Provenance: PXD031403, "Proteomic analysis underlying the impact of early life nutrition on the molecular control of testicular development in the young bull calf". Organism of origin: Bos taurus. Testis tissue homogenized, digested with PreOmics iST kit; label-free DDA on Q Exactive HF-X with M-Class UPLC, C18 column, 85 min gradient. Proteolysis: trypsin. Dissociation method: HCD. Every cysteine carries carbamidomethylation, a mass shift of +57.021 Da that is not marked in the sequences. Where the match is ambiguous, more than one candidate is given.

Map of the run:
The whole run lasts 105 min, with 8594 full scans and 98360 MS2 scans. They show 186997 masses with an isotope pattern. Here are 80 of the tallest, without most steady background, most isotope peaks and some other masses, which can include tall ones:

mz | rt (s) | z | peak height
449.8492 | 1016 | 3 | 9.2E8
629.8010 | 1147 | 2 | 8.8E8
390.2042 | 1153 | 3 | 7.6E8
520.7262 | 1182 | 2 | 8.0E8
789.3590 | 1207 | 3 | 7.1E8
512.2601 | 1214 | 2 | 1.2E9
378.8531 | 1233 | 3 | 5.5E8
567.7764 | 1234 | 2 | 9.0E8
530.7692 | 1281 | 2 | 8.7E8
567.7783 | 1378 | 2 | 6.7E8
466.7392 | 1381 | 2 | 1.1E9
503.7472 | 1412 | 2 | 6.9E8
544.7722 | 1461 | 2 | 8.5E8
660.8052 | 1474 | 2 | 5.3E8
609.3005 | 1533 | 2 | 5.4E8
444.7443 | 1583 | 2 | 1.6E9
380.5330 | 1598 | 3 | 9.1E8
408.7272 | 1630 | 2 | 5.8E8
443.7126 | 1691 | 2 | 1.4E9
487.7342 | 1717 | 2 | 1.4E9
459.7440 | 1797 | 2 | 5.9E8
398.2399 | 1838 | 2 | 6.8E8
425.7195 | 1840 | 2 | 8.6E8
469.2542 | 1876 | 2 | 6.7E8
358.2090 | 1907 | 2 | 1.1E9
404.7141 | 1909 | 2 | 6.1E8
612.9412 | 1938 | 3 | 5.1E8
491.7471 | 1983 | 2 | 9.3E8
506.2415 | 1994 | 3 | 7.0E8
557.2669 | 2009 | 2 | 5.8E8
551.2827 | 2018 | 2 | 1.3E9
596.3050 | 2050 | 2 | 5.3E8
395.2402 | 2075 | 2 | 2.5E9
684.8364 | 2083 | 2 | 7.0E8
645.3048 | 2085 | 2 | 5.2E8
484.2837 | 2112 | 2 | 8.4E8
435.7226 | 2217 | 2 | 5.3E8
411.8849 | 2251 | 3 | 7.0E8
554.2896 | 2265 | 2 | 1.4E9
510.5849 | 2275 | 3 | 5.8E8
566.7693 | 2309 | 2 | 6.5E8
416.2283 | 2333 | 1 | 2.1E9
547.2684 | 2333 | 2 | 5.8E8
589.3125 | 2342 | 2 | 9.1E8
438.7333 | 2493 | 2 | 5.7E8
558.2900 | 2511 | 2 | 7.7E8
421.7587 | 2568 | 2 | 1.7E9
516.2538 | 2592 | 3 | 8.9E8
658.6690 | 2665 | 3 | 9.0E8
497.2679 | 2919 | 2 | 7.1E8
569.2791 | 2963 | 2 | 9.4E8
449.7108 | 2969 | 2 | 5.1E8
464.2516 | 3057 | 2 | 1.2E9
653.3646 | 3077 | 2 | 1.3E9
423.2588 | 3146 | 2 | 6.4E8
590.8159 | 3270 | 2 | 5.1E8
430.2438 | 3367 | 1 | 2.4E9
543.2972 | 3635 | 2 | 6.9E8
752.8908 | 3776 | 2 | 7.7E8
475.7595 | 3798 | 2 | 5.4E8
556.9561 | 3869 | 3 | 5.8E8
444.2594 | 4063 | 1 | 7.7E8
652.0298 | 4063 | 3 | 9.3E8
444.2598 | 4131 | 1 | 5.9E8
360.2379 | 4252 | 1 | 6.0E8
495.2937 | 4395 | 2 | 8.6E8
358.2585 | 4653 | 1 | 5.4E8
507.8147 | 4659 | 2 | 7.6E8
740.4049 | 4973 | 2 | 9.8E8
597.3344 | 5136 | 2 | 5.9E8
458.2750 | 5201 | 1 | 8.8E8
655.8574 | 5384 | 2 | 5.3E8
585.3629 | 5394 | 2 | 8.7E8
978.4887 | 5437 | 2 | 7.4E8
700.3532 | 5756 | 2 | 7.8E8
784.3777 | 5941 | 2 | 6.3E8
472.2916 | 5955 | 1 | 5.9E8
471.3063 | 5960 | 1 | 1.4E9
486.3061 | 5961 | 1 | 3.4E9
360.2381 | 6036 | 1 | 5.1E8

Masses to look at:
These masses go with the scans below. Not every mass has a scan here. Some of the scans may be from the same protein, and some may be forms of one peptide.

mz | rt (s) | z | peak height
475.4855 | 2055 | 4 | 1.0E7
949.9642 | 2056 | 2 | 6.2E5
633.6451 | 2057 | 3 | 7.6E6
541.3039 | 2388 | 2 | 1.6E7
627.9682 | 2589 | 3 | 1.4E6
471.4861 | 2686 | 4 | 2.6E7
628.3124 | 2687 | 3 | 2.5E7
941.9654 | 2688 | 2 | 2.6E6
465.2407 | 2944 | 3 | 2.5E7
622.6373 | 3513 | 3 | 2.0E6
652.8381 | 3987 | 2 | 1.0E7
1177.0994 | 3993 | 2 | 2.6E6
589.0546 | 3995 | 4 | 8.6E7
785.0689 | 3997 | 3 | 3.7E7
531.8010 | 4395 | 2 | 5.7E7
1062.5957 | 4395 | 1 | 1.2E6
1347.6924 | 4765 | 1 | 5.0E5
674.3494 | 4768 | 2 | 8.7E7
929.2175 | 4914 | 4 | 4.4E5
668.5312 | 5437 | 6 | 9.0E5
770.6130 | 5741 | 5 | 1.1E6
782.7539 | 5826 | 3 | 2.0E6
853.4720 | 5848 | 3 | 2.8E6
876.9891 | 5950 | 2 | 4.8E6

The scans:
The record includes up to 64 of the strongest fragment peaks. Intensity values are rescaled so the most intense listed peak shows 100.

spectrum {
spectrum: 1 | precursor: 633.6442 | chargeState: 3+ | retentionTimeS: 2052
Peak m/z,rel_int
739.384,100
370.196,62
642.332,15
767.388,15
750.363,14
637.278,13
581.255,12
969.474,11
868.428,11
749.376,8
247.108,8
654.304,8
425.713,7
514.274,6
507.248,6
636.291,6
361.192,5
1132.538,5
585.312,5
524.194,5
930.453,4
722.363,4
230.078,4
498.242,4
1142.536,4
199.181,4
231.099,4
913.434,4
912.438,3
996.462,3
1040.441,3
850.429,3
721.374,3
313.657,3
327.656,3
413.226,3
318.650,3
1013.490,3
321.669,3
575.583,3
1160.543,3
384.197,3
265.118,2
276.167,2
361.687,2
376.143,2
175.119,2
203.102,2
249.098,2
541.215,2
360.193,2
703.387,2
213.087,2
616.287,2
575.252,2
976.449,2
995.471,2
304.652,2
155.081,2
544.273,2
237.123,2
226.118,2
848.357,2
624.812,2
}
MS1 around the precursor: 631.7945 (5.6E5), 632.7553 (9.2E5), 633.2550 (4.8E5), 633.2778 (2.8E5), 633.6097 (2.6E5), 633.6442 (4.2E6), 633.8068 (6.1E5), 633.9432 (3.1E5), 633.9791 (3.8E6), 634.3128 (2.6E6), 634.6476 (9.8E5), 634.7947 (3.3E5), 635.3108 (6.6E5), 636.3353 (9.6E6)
Top hit: QHM[Oxidation]QLLYTEPGATHTR
Match confidence: confident, 99%
Alternative assignments: -
Assignments:
m/z 155.081: PG internal
m/z 175.119: y1
m/z 203.102: TE-CO internal
m/z 213.087: TE-H2O internal
m/z 226.118: PGA internal
m/z 231.099: TE internal
m/z 237.123: YT-CO internal
m/z 247.108: YT-H2O internal
m/z 249.098: b2-NH3
m/z 265.118: YT internal
m/z 276.167: y2
m/z 318.650: b5-H2O 2+
m/z 321.669: y6 2+
m/z 327.656: b5 2+
m/z 361.192: y7-H2O 2+
m/z 361.687: y7-NH3 2+
m/z 370.196: y7 2+
m/z 384.197: b6 2+
m/z 413.226: y3
m/z 425.713: y8-H2O 2+
m/z 507.248: b8-H2O 2+
m/z 514.274: y4
m/z 524.194: b4-NH3
m/z 541.215: b4
m/z 585.312: y5
m/z 636.291: b5-H2O
m/z 637.278: b5-NH3
m/z 642.332: y6
m/z 654.304: b5
m/z 703.387: b6-CH4SO
m/z 721.374: y7-H2O
m/z 722.363: y7-NH3
m/z 739.384: y7
m/z 749.376: b6-H2O
m/z 750.363: b6-NH3
m/z 767.388: b6
m/z 868.428: y8
m/z 912.438: b7-H2O
m/z 913.434: b7-H2O iso1
m/z 930.453: b7
m/z 969.474: y9
m/z 1013.490: b8-H2O
m/z 1132.538: y10
m/z 1142.536: b9-H2O
m/z 1160.543: b9

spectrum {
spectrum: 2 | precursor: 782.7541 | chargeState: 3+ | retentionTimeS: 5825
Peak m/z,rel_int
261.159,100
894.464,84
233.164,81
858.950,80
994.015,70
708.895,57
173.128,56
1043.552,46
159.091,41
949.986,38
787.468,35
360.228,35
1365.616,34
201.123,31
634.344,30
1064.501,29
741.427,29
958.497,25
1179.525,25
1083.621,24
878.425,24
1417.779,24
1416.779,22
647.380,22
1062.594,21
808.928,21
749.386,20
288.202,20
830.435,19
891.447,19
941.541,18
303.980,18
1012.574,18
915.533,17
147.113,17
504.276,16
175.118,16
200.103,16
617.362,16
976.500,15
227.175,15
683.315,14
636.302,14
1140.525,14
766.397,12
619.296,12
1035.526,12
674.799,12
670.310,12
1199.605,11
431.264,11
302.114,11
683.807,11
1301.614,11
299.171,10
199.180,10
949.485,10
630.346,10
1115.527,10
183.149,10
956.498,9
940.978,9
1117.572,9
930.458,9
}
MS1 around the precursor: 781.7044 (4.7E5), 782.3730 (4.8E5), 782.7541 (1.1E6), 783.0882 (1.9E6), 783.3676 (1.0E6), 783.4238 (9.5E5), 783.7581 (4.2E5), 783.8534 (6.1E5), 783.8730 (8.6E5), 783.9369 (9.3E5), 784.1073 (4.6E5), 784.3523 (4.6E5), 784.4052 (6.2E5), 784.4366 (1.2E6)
Top hit: LFVAQAGGADPEKFQGLISELR
Match confidence: confident, 99%
Alternative assignments: -
Assignments:
m/z 173.128: IS-CO internal
m/z 175.118: y1
m/z 199.180: LI-CO internal
m/z 200.103: AQ internal
m/z 201.123: IS internal
m/z 227.175: LI internal
m/z 233.164: a2
m/z 261.159: b2
m/z 288.202: y2
m/z 299.171: VAQ internal
m/z 360.228: b3
m/z 431.264: b4
m/z 504.276: y4
m/z 617.362: y5
m/z 708.895: y12 2+
m/z 787.468: y7
m/z 830.435: y15 2+
m/z 858.950: y16 2+
m/z 894.464: y17 2+
m/z 915.533: y8
m/z 930.458: b10
m/z 949.485: y18-H2O 2+
m/z 949.986: y18-NH3 2+
m/z 956.498: b19-H2O 2+
m/z 958.497: y18 2+
m/z 994.015: y19 2+
m/z 1043.552: y20 2+
m/z 1062.594: y9
m/z 1416.779: y12
m/z 1417.779: y12 iso1

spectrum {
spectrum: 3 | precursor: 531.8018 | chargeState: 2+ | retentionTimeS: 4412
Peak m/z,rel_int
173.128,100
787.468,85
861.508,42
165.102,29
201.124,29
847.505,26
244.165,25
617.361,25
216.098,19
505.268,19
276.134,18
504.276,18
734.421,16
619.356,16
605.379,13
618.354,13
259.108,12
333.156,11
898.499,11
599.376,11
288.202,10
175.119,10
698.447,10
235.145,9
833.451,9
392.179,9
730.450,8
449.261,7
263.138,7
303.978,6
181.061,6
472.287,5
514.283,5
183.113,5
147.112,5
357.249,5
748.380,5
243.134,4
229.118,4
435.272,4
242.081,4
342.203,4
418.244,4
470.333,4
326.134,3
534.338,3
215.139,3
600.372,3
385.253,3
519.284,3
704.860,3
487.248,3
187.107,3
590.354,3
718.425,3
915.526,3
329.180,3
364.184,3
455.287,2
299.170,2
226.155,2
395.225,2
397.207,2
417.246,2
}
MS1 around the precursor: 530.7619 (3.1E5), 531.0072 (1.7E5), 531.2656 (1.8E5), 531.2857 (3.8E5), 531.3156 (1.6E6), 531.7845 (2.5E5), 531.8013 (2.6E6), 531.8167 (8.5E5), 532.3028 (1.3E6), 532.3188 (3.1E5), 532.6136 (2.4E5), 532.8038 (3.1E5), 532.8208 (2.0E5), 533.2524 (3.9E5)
Against scan 2, this peptide measures about 1283.65 Da lighter. Shared peaks include scan 2's y1, y2, y4, y5, y7 and y8.
Top hit: FQGLISELR
Match confidence: confident, 99%
Alternative assignments: -
Assignments:
m/z 175.119: y1
m/z 259.108: b2-NH3
m/z 276.134: b2
m/z 288.202: y2
m/z 299.170: QGL internal
m/z 333.156: b3
m/z 417.246: y3
m/z 449.261: y8-H2O 2+
m/z 487.248: y4-NH3
m/z 504.276: y4
m/z 617.361: y5
m/z 730.450: y6
m/z 787.468: y7
m/z 898.499: y8-NH3
m/z 915.526: y8
Probable co-eluting peptide: EVDVFSPLR [z=2] - b2 229.118, y3 385.253, y4 472.287, y5 619.356, y6 718.425, y7 833.451

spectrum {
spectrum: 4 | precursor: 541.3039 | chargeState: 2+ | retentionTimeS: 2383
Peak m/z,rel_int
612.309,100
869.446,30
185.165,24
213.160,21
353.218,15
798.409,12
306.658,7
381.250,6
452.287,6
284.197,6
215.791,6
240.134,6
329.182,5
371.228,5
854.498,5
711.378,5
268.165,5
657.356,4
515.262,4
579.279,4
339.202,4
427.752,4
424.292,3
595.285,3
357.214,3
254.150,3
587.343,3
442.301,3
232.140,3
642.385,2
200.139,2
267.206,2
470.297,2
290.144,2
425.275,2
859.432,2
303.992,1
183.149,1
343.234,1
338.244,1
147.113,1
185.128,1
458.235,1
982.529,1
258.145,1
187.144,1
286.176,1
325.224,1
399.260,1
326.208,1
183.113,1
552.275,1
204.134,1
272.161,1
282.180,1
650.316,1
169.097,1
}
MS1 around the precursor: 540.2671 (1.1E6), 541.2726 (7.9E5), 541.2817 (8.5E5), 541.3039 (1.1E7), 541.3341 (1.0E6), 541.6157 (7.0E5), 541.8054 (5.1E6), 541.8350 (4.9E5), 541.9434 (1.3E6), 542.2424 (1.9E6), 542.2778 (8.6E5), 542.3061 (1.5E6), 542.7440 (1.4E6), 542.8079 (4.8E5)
Top hit: VLASVPGPEGR
Match confidence: confident, 99%
Alternative assignments: -
Assignments:
m/z 185.128: LA internal
m/z 185.165: a2
m/z 213.160: b2
m/z 232.140: y2
m/z 240.134: ASV-H2O internal
m/z 254.150: VPG internal
m/z 258.145: ASV internal
m/z 272.161: LAS internal
m/z 284.197: b3
m/z 306.658: y6 2+
m/z 343.234: a4
m/z 353.218: b4-H2O
m/z 371.228: b4
m/z 442.301: a5
m/z 452.287: b5-H2O
m/z 458.235: y4
m/z 470.297: b5
m/z 515.262: y5
m/z 595.285: y6-NH3
m/z 612.309: y6
m/z 711.378: y7
m/z 798.409: y8
m/z 869.446: y9
m/z 982.529: y10

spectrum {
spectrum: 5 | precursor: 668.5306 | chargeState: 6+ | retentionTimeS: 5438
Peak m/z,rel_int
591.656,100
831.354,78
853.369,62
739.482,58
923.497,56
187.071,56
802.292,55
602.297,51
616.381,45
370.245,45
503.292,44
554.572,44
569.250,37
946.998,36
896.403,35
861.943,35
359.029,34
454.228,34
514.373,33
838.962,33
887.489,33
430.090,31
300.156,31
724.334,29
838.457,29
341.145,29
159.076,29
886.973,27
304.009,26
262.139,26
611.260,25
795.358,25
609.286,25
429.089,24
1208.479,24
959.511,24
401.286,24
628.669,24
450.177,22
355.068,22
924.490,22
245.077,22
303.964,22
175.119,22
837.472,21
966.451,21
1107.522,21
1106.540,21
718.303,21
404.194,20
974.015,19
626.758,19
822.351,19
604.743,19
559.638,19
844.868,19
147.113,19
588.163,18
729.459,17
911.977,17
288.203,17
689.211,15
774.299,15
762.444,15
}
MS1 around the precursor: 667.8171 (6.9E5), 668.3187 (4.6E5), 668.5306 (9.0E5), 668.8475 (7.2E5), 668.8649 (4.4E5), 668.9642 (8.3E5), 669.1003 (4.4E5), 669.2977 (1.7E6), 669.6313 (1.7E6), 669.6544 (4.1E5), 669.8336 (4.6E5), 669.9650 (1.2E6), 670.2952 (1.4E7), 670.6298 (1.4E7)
Top hit: VLLEAHVPLPHGTDNEVAVLQPPLVQLHEGNPYPRR via the M+1 peak
Match confidence: possible, 60%
Alternative assignments: -
Assignments:
m/z 175.119: y1
m/z 591.656: y15 3+
m/z 762.444: b7
m/z 838.457: y14 2+
m/z 838.962: y14 2+ iso1
m/z 861.943: b16 2+
m/z 886.973: y15 2+
m/z 946.998: b18 2+

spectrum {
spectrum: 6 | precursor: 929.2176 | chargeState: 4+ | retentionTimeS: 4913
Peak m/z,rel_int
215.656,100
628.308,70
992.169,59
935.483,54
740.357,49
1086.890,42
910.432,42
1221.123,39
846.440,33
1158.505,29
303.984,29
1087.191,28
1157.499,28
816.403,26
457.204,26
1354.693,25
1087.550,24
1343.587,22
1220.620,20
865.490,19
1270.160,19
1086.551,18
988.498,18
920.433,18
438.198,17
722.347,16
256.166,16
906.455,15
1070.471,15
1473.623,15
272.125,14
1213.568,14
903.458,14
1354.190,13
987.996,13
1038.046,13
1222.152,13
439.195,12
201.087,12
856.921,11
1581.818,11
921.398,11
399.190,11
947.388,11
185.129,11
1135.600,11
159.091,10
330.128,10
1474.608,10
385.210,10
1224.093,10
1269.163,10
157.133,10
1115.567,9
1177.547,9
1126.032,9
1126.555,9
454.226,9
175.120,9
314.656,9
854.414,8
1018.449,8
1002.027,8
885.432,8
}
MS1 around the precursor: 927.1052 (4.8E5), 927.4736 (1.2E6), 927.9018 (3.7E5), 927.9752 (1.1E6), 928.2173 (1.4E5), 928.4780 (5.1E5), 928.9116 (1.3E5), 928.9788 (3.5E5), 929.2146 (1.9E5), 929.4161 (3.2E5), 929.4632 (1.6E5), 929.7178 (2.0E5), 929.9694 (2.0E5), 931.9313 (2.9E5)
Top hit: DGVGQP[Oxidation]GLP[Oxidation]GPP[Oxidation]GPP[Oxidation]GPVVYVSEQDRVLASVP[Oxidation]GPEGR
Match confidence: unlikely, 35%
Alternative assignments: -
Assignments:
m/z 157.133: LA-CO internal
m/z 175.120: y1
m/z 185.129: LA internal
m/z 272.125: b3
m/z 314.656: y6 2+
m/z 399.190: y8-NH3 2+
m/z 438.198: P[Oxidation]GPP[Oxidation]G internal
m/z 439.195: b5-H2O
m/z 457.204: b5
m/z 628.308: y6
m/z 722.347: b8-H2O
m/z 740.357: b8
m/z 846.440: y24 3+
m/z 856.921: y16 2+
m/z 885.432: y9
m/z 906.455: y17 2+
m/z 910.432: b10
m/z 935.483: y27 3+
m/z 987.996: y18 2+
m/z 988.498: y18 2+ iso1
m/z 992.169: y29 3+
m/z 1086.551: y32 3+
m/z 1086.890: y32 3+ iso1
m/z 1135.600: y21 2+
m/z 1177.547: b13
m/z 1220.620: y23 2+
m/z 1221.123: y23 2+ iso1
m/z 1269.163: y24 2+
m/z 1354.190: y26 2+
m/z 1354.693: y26 2+ iso1

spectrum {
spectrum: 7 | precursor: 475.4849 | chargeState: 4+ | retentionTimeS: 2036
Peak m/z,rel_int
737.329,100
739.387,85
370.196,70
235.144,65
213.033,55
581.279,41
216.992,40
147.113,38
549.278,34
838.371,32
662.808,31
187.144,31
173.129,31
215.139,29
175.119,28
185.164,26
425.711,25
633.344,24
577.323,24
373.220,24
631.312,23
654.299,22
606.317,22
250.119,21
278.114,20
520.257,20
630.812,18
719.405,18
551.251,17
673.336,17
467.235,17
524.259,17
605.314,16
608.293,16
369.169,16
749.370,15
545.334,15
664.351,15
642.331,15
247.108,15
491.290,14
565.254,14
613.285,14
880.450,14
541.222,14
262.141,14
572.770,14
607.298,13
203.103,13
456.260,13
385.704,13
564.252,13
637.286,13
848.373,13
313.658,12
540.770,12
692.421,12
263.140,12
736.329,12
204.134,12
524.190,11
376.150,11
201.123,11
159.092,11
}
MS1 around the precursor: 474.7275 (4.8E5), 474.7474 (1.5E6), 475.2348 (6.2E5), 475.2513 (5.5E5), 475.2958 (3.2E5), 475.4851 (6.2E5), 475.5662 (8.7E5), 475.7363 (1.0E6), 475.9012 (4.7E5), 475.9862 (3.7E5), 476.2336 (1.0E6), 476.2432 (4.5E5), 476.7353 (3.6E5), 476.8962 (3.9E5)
Same neutral mass as scan 1, at another charge and at about the same time. Recurring here: that scan's b4, b5, y1, y6, y7 and y7 2+.
Top hit: QHM[Oxidation]QLLYTEPGATHTR
Match confidence: probable, 90%
Alternative assignments: -
Assignments:
m/z 175.119: y1
m/z 370.196: y7 2+
m/z 425.711: y8-H2O 2+
m/z 524.190: b4-NH3
m/z 541.222: b4
m/z 637.286: b5-NH3
m/z 642.331: y6
m/z 654.299: b5
m/z 739.387: y7
m/z 749.370: b6-H2O

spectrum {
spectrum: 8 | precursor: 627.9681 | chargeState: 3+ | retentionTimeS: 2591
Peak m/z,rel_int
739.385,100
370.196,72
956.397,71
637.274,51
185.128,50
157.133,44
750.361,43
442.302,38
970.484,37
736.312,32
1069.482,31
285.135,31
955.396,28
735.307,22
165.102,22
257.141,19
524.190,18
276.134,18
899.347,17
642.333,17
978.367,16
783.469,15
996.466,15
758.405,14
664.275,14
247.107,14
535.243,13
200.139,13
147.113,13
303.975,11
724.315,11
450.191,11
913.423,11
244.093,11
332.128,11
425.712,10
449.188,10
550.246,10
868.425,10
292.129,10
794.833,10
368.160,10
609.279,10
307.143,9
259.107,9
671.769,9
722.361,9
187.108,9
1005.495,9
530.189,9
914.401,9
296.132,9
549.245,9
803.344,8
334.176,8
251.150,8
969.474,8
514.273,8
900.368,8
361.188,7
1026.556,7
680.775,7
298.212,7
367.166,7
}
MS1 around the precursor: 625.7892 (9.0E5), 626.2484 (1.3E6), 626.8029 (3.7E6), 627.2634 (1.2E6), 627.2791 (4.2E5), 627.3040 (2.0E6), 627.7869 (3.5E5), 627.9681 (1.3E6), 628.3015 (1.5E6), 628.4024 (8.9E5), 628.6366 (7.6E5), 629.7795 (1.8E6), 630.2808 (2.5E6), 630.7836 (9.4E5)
Relative to scan 7, the neutral mass is about 17.03 Da lighter. Shared peaks include that scan's y6, y7 and y7 2+. Moved by the same mass: scan 7's b4 to 524.190, b5 to 637.274.
Top hit: [Gln->pyro-Glu]-QHM[Oxidation]QLLYTEPGATHTR
Match confidence: confident, 99%
Alternative assignments: -
Assignments:
m/z 361.188: y7-H2O 2+
m/z 367.166: b6-NH3 2+
m/z 370.196: y7 2+
m/z 425.712: y8-H2O 2+
m/z 514.273: y4
m/z 524.190: b4
m/z 609.279: a5
m/z 637.274: b5
m/z 642.333: y6
m/z 722.361: y7-NH3
m/z 739.385: y7
m/z 750.361: b6
m/z 868.425: y8
m/z 913.423: b7
m/z 969.474: y9
m/z 996.466: b8-H2O
Probable co-eluting peptide: ALLGYADNQCK [z=2] - y1 147.113, b2 185.128, b3 298.212, y2 307.143, y4 549.245, y5 664.275, y6 735.307, y8 955.396

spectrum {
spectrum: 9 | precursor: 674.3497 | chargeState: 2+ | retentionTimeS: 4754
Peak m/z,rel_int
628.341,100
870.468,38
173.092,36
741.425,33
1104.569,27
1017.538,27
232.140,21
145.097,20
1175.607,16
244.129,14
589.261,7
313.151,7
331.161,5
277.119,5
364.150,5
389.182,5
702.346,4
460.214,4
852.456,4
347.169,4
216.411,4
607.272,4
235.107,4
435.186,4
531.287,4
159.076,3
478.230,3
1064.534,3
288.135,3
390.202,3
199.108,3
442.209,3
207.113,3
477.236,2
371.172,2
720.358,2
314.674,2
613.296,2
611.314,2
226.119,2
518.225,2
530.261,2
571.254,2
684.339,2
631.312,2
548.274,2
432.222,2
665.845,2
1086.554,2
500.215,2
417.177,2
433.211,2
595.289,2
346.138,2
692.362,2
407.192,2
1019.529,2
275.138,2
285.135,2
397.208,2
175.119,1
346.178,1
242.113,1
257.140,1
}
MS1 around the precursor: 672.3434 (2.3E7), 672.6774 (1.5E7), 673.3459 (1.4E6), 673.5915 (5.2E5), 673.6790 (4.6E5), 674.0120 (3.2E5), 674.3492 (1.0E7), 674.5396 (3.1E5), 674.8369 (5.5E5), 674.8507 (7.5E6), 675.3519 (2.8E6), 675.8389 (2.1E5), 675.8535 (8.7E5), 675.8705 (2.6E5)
Top hit: TAASFELPALDGR
Match confidence: confident, 99%
Alternative assignments: -
Assignments:
m/z 145.097: a2
m/z 159.076: AS internal
m/z 173.092: b2
m/z 175.119: y1
m/z 207.113: SF-CO internal
m/z 226.119: b3-H2O
m/z 232.140: y2
m/z 235.107: SF internal
m/z 244.129: b3
m/z 277.119: FE internal
m/z 313.151: b4-H2O
m/z 314.674: y6 2+
m/z 331.161: b4
m/z 346.138: SFE-H2O internal
m/z 347.169: y3
m/z 364.150: SFE internal
m/z 390.202: FEL internal
m/z 397.208: PALD internal
m/z 435.186: ASFE internal
m/z 477.236: SFEL internal
m/z 478.230: b5
m/z 531.287: y5
m/z 589.261: b6-H2O
m/z 607.272: b6
m/z 611.314: y6-NH3
m/z 628.341: y6
m/z 692.362: a7
m/z 702.346: b7-H2O
m/z 720.358: b7
m/z 741.425: y7
m/z 852.456: y8-H2O
m/z 870.468: y8
m/z 1017.538: y9
m/z 1086.554: y10-H2O
m/z 1104.569: y10
m/z 1175.607: y11

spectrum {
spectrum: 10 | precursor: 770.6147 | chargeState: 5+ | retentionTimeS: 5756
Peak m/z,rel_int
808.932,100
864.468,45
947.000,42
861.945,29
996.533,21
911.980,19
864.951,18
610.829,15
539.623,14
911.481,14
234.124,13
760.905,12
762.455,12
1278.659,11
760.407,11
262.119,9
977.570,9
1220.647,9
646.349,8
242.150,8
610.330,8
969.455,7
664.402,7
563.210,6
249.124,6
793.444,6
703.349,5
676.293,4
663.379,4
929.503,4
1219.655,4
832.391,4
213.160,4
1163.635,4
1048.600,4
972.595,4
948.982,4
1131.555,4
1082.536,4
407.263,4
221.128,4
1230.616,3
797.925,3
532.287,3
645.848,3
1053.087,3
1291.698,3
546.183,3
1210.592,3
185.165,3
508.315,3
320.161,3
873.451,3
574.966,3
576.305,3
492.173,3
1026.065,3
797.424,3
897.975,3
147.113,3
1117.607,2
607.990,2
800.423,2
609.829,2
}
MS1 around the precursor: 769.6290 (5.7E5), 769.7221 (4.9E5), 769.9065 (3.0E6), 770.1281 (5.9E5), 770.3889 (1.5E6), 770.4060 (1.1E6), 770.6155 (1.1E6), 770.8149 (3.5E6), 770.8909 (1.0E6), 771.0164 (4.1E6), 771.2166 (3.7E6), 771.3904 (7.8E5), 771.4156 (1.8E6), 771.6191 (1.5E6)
Top hit: VLLEAHVPLPHGTDNEVAVLQPPLVQLHEGNPYPR
Match confidence: confident, 99%
Alternative assignments: -
Assignments:
m/z 185.165: a2
m/z 213.160: b2
m/z 242.150: LQ internal
m/z 508.315: b5-H2O
m/z 532.287: y4
m/z 539.623: y14 3+
m/z 574.966: b16 3+
m/z 607.990: b17 3+
m/z 663.379: b6
m/z 703.349: y6
m/z 760.407: y13 2+
m/z 760.905: y13 2+ iso1
m/z 762.455: b7
m/z 797.424: b15 2+
m/z 797.925: b15 2+ iso1
m/z 800.423: y14-NH3 2+
m/z 808.932: y14 2+
m/z 832.391: y7
m/z 861.945: b16 2+
m/z 911.481: b17 2+
m/z 911.980: b17 2+ iso1
m/z 929.503: y16 2+
m/z 947.000: b18 2+
m/z 969.455: y8
m/z 972.595: b9
m/z 996.533: b19 2+
m/z 1082.536: y9
m/z 1210.592: y10
Probable co-eluting peptide: NFDDAIAEGVTFIK [z=2] - y1 147.113, b2 262.119, y3 407.263, b4 492.173, b5 563.210, y6 664.402, b6 676.293, y7 793.444, y9 977.570, y10 1048.600, y11 1163.635, y12 1278.659

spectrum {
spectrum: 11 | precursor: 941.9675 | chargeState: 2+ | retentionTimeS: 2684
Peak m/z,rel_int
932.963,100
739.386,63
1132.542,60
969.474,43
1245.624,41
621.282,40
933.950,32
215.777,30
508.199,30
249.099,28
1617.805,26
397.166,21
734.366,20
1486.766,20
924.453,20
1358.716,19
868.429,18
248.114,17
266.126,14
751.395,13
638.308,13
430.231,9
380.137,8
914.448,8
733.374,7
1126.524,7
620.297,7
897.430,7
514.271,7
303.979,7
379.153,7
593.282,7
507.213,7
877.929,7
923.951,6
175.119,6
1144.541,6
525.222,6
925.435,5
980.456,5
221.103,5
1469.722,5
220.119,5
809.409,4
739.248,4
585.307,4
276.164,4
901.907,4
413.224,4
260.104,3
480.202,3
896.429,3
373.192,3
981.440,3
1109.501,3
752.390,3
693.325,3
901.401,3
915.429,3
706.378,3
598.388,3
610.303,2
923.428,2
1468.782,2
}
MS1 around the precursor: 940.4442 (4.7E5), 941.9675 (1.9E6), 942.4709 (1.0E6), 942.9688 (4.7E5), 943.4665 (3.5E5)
Against scan 7, the neutral mass is about 15.99 Da lighter. Shared peaks include that scan's y1 and y7. Moved by the same mass: that scan's b4 to 525.222, b5 to 638.308.
Top hit: QHMQLLYTEPGATHTR
Match confidence: confident, 99%
Alternative assignments: -
Assignments:
m/z 175.119: y1
m/z 248.114: b2-H2O
m/z 249.099: b2-NH3
m/z 260.104: MQ internal
m/z 266.126: b2
m/z 276.164: y2
m/z 373.192: MQL internal
m/z 379.153: b3-H2O
m/z 380.137: b3-NH3
m/z 397.166: b3
m/z 413.224: y3
m/z 507.213: b4-H2O
m/z 508.199: b4-NH3
m/z 514.271: y4
m/z 525.222: b4
m/z 585.307: y5
m/z 620.297: b5-H2O
m/z 621.282: b5-NH3
m/z 638.308: b5
m/z 733.374: b6-H2O
m/z 734.366: b6-NH3
m/z 739.386: y7
m/z 751.395: b6
m/z 809.409: y14 2+
m/z 868.429: y8
m/z 877.929: y15 2+
m/z 896.429: b7-H2O
m/z 897.430: b7-NH3
m/z 914.448: b7
m/z 932.963: p-H2O 2+
m/z 969.474: y9
m/z 1126.524: b9-H2O
m/z 1132.542: y10
m/z 1144.541: b9
m/z 1245.624: y11
m/z 1358.716: y12
m/z 1468.782: y13-H2O
m/z 1469.722: y13-NH3
m/z 1486.766: y13
m/z 1617.805: y14

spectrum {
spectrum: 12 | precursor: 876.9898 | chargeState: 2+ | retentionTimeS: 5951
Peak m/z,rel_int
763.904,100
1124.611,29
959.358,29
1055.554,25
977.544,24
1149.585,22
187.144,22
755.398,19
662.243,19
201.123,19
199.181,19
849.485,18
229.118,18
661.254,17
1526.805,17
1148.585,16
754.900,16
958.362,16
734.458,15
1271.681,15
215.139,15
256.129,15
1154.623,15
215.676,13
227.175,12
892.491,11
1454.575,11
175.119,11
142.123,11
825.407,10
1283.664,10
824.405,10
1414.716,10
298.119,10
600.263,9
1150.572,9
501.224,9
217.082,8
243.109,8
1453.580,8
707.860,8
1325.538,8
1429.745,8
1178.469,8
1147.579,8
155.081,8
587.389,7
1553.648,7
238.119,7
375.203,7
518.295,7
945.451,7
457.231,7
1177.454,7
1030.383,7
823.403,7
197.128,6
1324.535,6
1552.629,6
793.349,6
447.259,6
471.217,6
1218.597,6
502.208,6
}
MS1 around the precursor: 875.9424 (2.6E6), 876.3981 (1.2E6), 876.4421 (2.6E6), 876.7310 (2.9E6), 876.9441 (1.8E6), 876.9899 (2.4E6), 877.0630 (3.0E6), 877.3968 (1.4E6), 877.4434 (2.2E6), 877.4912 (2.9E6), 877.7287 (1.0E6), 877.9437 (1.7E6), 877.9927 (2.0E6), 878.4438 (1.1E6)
Top hit: LLPGTFFQDFSLLVR
Match confidence: confident, 99%
Alternative assignments: -
Assignments:
m/z 175.119: y1
m/z 199.181: a2
m/z 227.175: b2
m/z 238.119: PGT-H2O internal
m/z 256.129: PGT internal
m/z 587.389: y5
m/z 734.458: y6
m/z 754.900: y13-H2O 2+
m/z 755.398: y13-NH3 2+
m/z 763.904: y13 2+
m/z 849.485: y7
m/z 977.544: y8
m/z 1124.611: y9
m/z 1148.585: b10-H2O
m/z 1149.585: b10-H2O iso1
m/z 1271.681: y10
m/z 1429.745: y12
m/z 1526.805: y13

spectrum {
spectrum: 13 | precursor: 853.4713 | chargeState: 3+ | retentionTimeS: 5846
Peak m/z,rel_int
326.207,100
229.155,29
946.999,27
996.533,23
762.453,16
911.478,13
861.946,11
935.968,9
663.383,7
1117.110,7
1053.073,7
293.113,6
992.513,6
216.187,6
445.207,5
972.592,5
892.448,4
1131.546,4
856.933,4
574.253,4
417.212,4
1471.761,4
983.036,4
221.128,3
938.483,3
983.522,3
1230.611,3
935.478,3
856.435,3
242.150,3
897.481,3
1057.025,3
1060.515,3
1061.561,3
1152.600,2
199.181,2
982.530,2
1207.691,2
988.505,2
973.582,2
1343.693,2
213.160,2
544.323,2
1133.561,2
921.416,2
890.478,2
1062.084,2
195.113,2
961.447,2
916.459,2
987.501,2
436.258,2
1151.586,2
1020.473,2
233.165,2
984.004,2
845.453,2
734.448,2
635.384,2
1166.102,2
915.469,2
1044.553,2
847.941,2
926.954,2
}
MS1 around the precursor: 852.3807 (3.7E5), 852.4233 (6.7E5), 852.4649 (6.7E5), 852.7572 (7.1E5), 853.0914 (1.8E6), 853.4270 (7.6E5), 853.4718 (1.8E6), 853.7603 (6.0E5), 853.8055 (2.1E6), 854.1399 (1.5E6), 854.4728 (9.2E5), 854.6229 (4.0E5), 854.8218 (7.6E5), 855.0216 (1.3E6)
Relative to scan 10, this peptide measures about 1290.65 Da lighter. Shared peaks include scan 10's b2, b6, b7, b9, b16 2+, b17 2+, b18 2+ and b19 2+.
Top hit: VLLEAHVPLPHGTDNEVAVLQPPL
Match confidence: probable, 90%
Alternative assignments: -
Assignments:
m/z 195.113: PP internal
m/z 213.160: b2
m/z 229.155: y2
m/z 242.150: LQ internal
m/z 326.207: y3
m/z 436.258: y4-H2O
m/z 635.384: a6
m/z 663.383: b6
m/z 762.453: b7
m/z 861.946: b16 2+
m/z 911.478: b17 2+
m/z 938.483: b18-NH3 2+
m/z 946.999: b18 2+
m/z 972.592: b9
m/z 996.533: b19 2+
m/z 1044.553: b20-NH3 2+
m/z 1053.073: b20 2+
m/z 1117.110: b21 2+
m/z 1471.761: y14-H2O

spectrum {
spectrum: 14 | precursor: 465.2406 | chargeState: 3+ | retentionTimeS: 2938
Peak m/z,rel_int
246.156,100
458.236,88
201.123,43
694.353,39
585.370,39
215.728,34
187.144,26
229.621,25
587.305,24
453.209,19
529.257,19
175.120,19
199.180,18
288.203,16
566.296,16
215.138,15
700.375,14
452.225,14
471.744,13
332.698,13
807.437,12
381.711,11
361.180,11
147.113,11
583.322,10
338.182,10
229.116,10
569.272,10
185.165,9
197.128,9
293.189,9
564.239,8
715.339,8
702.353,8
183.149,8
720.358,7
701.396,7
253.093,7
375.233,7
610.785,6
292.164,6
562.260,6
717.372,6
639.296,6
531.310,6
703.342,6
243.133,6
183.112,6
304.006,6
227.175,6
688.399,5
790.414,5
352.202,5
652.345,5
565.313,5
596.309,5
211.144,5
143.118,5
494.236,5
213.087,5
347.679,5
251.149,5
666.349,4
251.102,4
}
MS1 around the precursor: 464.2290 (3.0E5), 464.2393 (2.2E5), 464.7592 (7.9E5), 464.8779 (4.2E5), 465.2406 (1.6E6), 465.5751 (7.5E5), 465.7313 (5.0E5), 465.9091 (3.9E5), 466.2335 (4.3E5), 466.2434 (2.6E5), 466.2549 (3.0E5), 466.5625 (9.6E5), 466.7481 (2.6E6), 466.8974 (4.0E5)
Top hit: SLHDLQLEPDAR
Match confidence: confident, 99%
Alternative assignments: -
Assignments:
m/z 175.120: y1
m/z 183.112: b2-H2O
m/z 201.123: b2
m/z 213.087: PD internal
m/z 215.138: LE-CO internal
m/z 229.621: y4 2+
m/z 243.133: LE internal
m/z 246.156: y2
m/z 251.149: LH internal
m/z 253.093: HD internal
m/z 338.182: b3
m/z 347.679: b6 2+
m/z 361.180: y3
m/z 453.209: b4
m/z 458.236: y4
m/z 494.236: HDLQ internal
m/z 566.296: b5
m/z 569.272: y5-H2O
m/z 694.353: b6
m/z 790.414: b7-NH3
m/z 807.437: b7

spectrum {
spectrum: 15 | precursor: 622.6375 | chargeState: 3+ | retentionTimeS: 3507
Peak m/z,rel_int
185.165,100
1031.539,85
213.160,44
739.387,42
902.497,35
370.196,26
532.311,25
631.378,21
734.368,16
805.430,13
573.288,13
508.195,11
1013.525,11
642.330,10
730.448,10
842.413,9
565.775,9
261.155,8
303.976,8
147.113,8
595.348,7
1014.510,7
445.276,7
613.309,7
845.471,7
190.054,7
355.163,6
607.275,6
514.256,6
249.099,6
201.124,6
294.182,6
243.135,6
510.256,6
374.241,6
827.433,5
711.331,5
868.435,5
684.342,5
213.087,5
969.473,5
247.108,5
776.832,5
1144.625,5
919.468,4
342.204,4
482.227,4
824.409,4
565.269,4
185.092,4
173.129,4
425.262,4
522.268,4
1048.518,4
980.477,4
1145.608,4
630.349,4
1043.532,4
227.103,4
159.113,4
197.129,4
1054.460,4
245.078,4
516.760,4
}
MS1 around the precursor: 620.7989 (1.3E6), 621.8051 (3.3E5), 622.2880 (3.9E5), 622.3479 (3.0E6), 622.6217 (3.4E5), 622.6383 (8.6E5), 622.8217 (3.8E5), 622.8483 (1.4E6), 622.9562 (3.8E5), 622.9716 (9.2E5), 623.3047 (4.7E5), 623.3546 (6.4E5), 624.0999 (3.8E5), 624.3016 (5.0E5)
Against scan 8, the neutral mass is about 15.99 Da lighter. The peaks in common include scan 8's y6, y7, y7 2+, y8 and y9. Moved by the same mass: scan 8's b4 to 508.195, b6 to 734.368.
Top hit: [Gln->pyro-Glu]-QHMQLLYTEPGATHTR
Match confidence: probable, 90%
Alternative assignments: -
Assignments:
m/z 249.099: b2
m/z 370.196: y7 2+
m/z 508.195: b4
m/z 642.330: y6
m/z 734.368: b6
m/z 739.387: y7
m/z 868.435: y8
m/z 969.473: y9
m/z 980.477: b8-H2O

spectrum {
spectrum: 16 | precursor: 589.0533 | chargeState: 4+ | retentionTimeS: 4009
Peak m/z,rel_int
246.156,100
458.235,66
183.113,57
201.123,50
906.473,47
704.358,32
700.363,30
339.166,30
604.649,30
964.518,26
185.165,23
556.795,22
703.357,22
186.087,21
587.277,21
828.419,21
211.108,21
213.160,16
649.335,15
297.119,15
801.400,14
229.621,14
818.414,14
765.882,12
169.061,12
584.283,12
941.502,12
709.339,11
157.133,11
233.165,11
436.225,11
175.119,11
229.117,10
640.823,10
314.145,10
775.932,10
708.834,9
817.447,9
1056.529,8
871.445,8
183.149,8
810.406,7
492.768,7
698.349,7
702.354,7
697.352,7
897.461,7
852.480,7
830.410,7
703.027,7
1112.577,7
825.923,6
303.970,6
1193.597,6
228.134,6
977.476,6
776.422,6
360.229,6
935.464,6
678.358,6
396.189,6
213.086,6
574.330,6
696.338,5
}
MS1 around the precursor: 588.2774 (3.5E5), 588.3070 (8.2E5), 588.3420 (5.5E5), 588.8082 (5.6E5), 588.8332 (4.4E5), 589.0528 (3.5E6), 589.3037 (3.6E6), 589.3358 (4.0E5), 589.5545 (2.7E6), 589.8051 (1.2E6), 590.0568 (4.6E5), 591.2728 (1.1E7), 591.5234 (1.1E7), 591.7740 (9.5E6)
Compared with scan 14, this peptide measures about 959.48 Da heavier. Shared peaks include that scan's y1, y2, y4 and y4 2+.
Top hit: EVQGQPLAHSLHDLQLEPDAR
Match confidence: confident, 99%
Alternative assignments: -
Assignments:
m/z 175.119: y1
m/z 186.087: QG internal
m/z 201.123: a2
m/z 211.108: b2-H2O
m/z 213.086: PD internal
m/z 228.134: VQ internal
m/z 229.117: b2
m/z 229.621: y4 2+
m/z 246.156: y2
m/z 314.145: QGQ internal
m/z 339.166: b3-H2O
m/z 396.189: b4-H2O
m/z 436.225: y11 3+
m/z 458.235: y4
m/z 587.277: y5
m/z 604.649: y16 3+
m/z 640.823: b12-NH3 2+
m/z 649.335: b12 2+
m/z 697.352: y12 2+
m/z 700.363: y6
m/z 703.357: b19 3+
m/z 765.882: y13 2+
m/z 801.400: y14 2+
m/z 810.406: y7-H2O
m/z 818.414: b15-H2O 2+
m/z 828.419: y7
m/z 897.461: y16-H2O 2+
m/z 906.473: y16 2+
m/z 941.502: y8
m/z 1056.529: y9
m/z 1112.577: y20 2+
m/z 1193.597: y10

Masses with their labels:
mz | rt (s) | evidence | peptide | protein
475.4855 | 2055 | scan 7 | QHM[Oxidation]QLLYTEPGATHTR | COL18A1
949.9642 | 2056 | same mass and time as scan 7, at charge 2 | QHM[Oxidation]QLLYTEPGATHTR | COL18A1
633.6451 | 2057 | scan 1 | QHM[Oxidation]QLLYTEPGATHTR | COL18A1
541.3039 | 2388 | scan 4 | VLASVPGPEGR | COL18A1
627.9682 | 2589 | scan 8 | [Gln->pyro-Glu]-QHM[Oxidation]QLLYTEPGATHTR | COL18A1
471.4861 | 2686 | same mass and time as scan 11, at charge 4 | QHMQLLYTEPGATHTR | COL18A1
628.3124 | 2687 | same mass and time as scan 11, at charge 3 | QHMQLLYTEPGATHTR | COL18A1
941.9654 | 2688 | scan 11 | QHMQLLYTEPGATHTR | COL18A1
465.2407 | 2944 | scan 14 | SLHDLQLEPDAR | COL18A1
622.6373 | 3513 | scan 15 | [Gln->pyro-Glu]-QHMQLLYTEPGATHTR | COL18A1
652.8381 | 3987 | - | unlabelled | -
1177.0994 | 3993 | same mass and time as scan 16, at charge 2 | EVQGQPLAHSLHDLQLEPDAR | COL18A1
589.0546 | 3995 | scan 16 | EVQGQPLAHSLHDLQLEPDAR | COL18A1
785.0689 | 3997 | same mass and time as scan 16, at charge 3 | EVQGQPLAHSLHDLQLEPDAR | COL18A1
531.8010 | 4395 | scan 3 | FQGLISELR | COL18A1
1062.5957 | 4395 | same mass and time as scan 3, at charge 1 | FQGLISELR | COL18A1
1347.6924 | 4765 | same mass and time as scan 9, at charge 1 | TAASFELPALDGR | COL18A1
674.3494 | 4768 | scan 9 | TAASFELPALDGR | COL18A1
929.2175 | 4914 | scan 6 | DGVGQP[Oxidation]GLP[Oxidation]GPP[Oxidation]GPP[Oxidation]GPVVYVSEQDRVLASVP[Oxidation]GPEGR (only a guess) | COL18A1, if the peptide is right
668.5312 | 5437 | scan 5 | VLLEAHVPLPHGTDNEVAVLQPPLVQLHEGNPYPRR via the M+1 peak (uncertain) | COL18A1, if the peptide is right
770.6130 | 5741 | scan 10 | VLLEAHVPLPHGTDNEVAVLQPPLVQLHEGNPYPR | COL18A1
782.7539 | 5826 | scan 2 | LFVAQAGGADPEKFQGLISELR | COL18A1
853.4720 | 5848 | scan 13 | VLLEAHVPLPHGTDNEVAVLQPPL | COL18A1
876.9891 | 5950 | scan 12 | LLPGTFFQDFSLLVR | COL18A1

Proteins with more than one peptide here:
- Scans 1, 2, 3, 4, 7, 8, 9, 10, 11, 12, 13, 14, 15 and 16: 10 peptides of Collagen type XVIII alpha 1 chain (COL18A1, F1N6W9). These scans cover residues 516-530, 566-594, 615-657, 1145-1155 and 1492-1526 of its 1761 residues. Scans 5 and 6 may belong here too.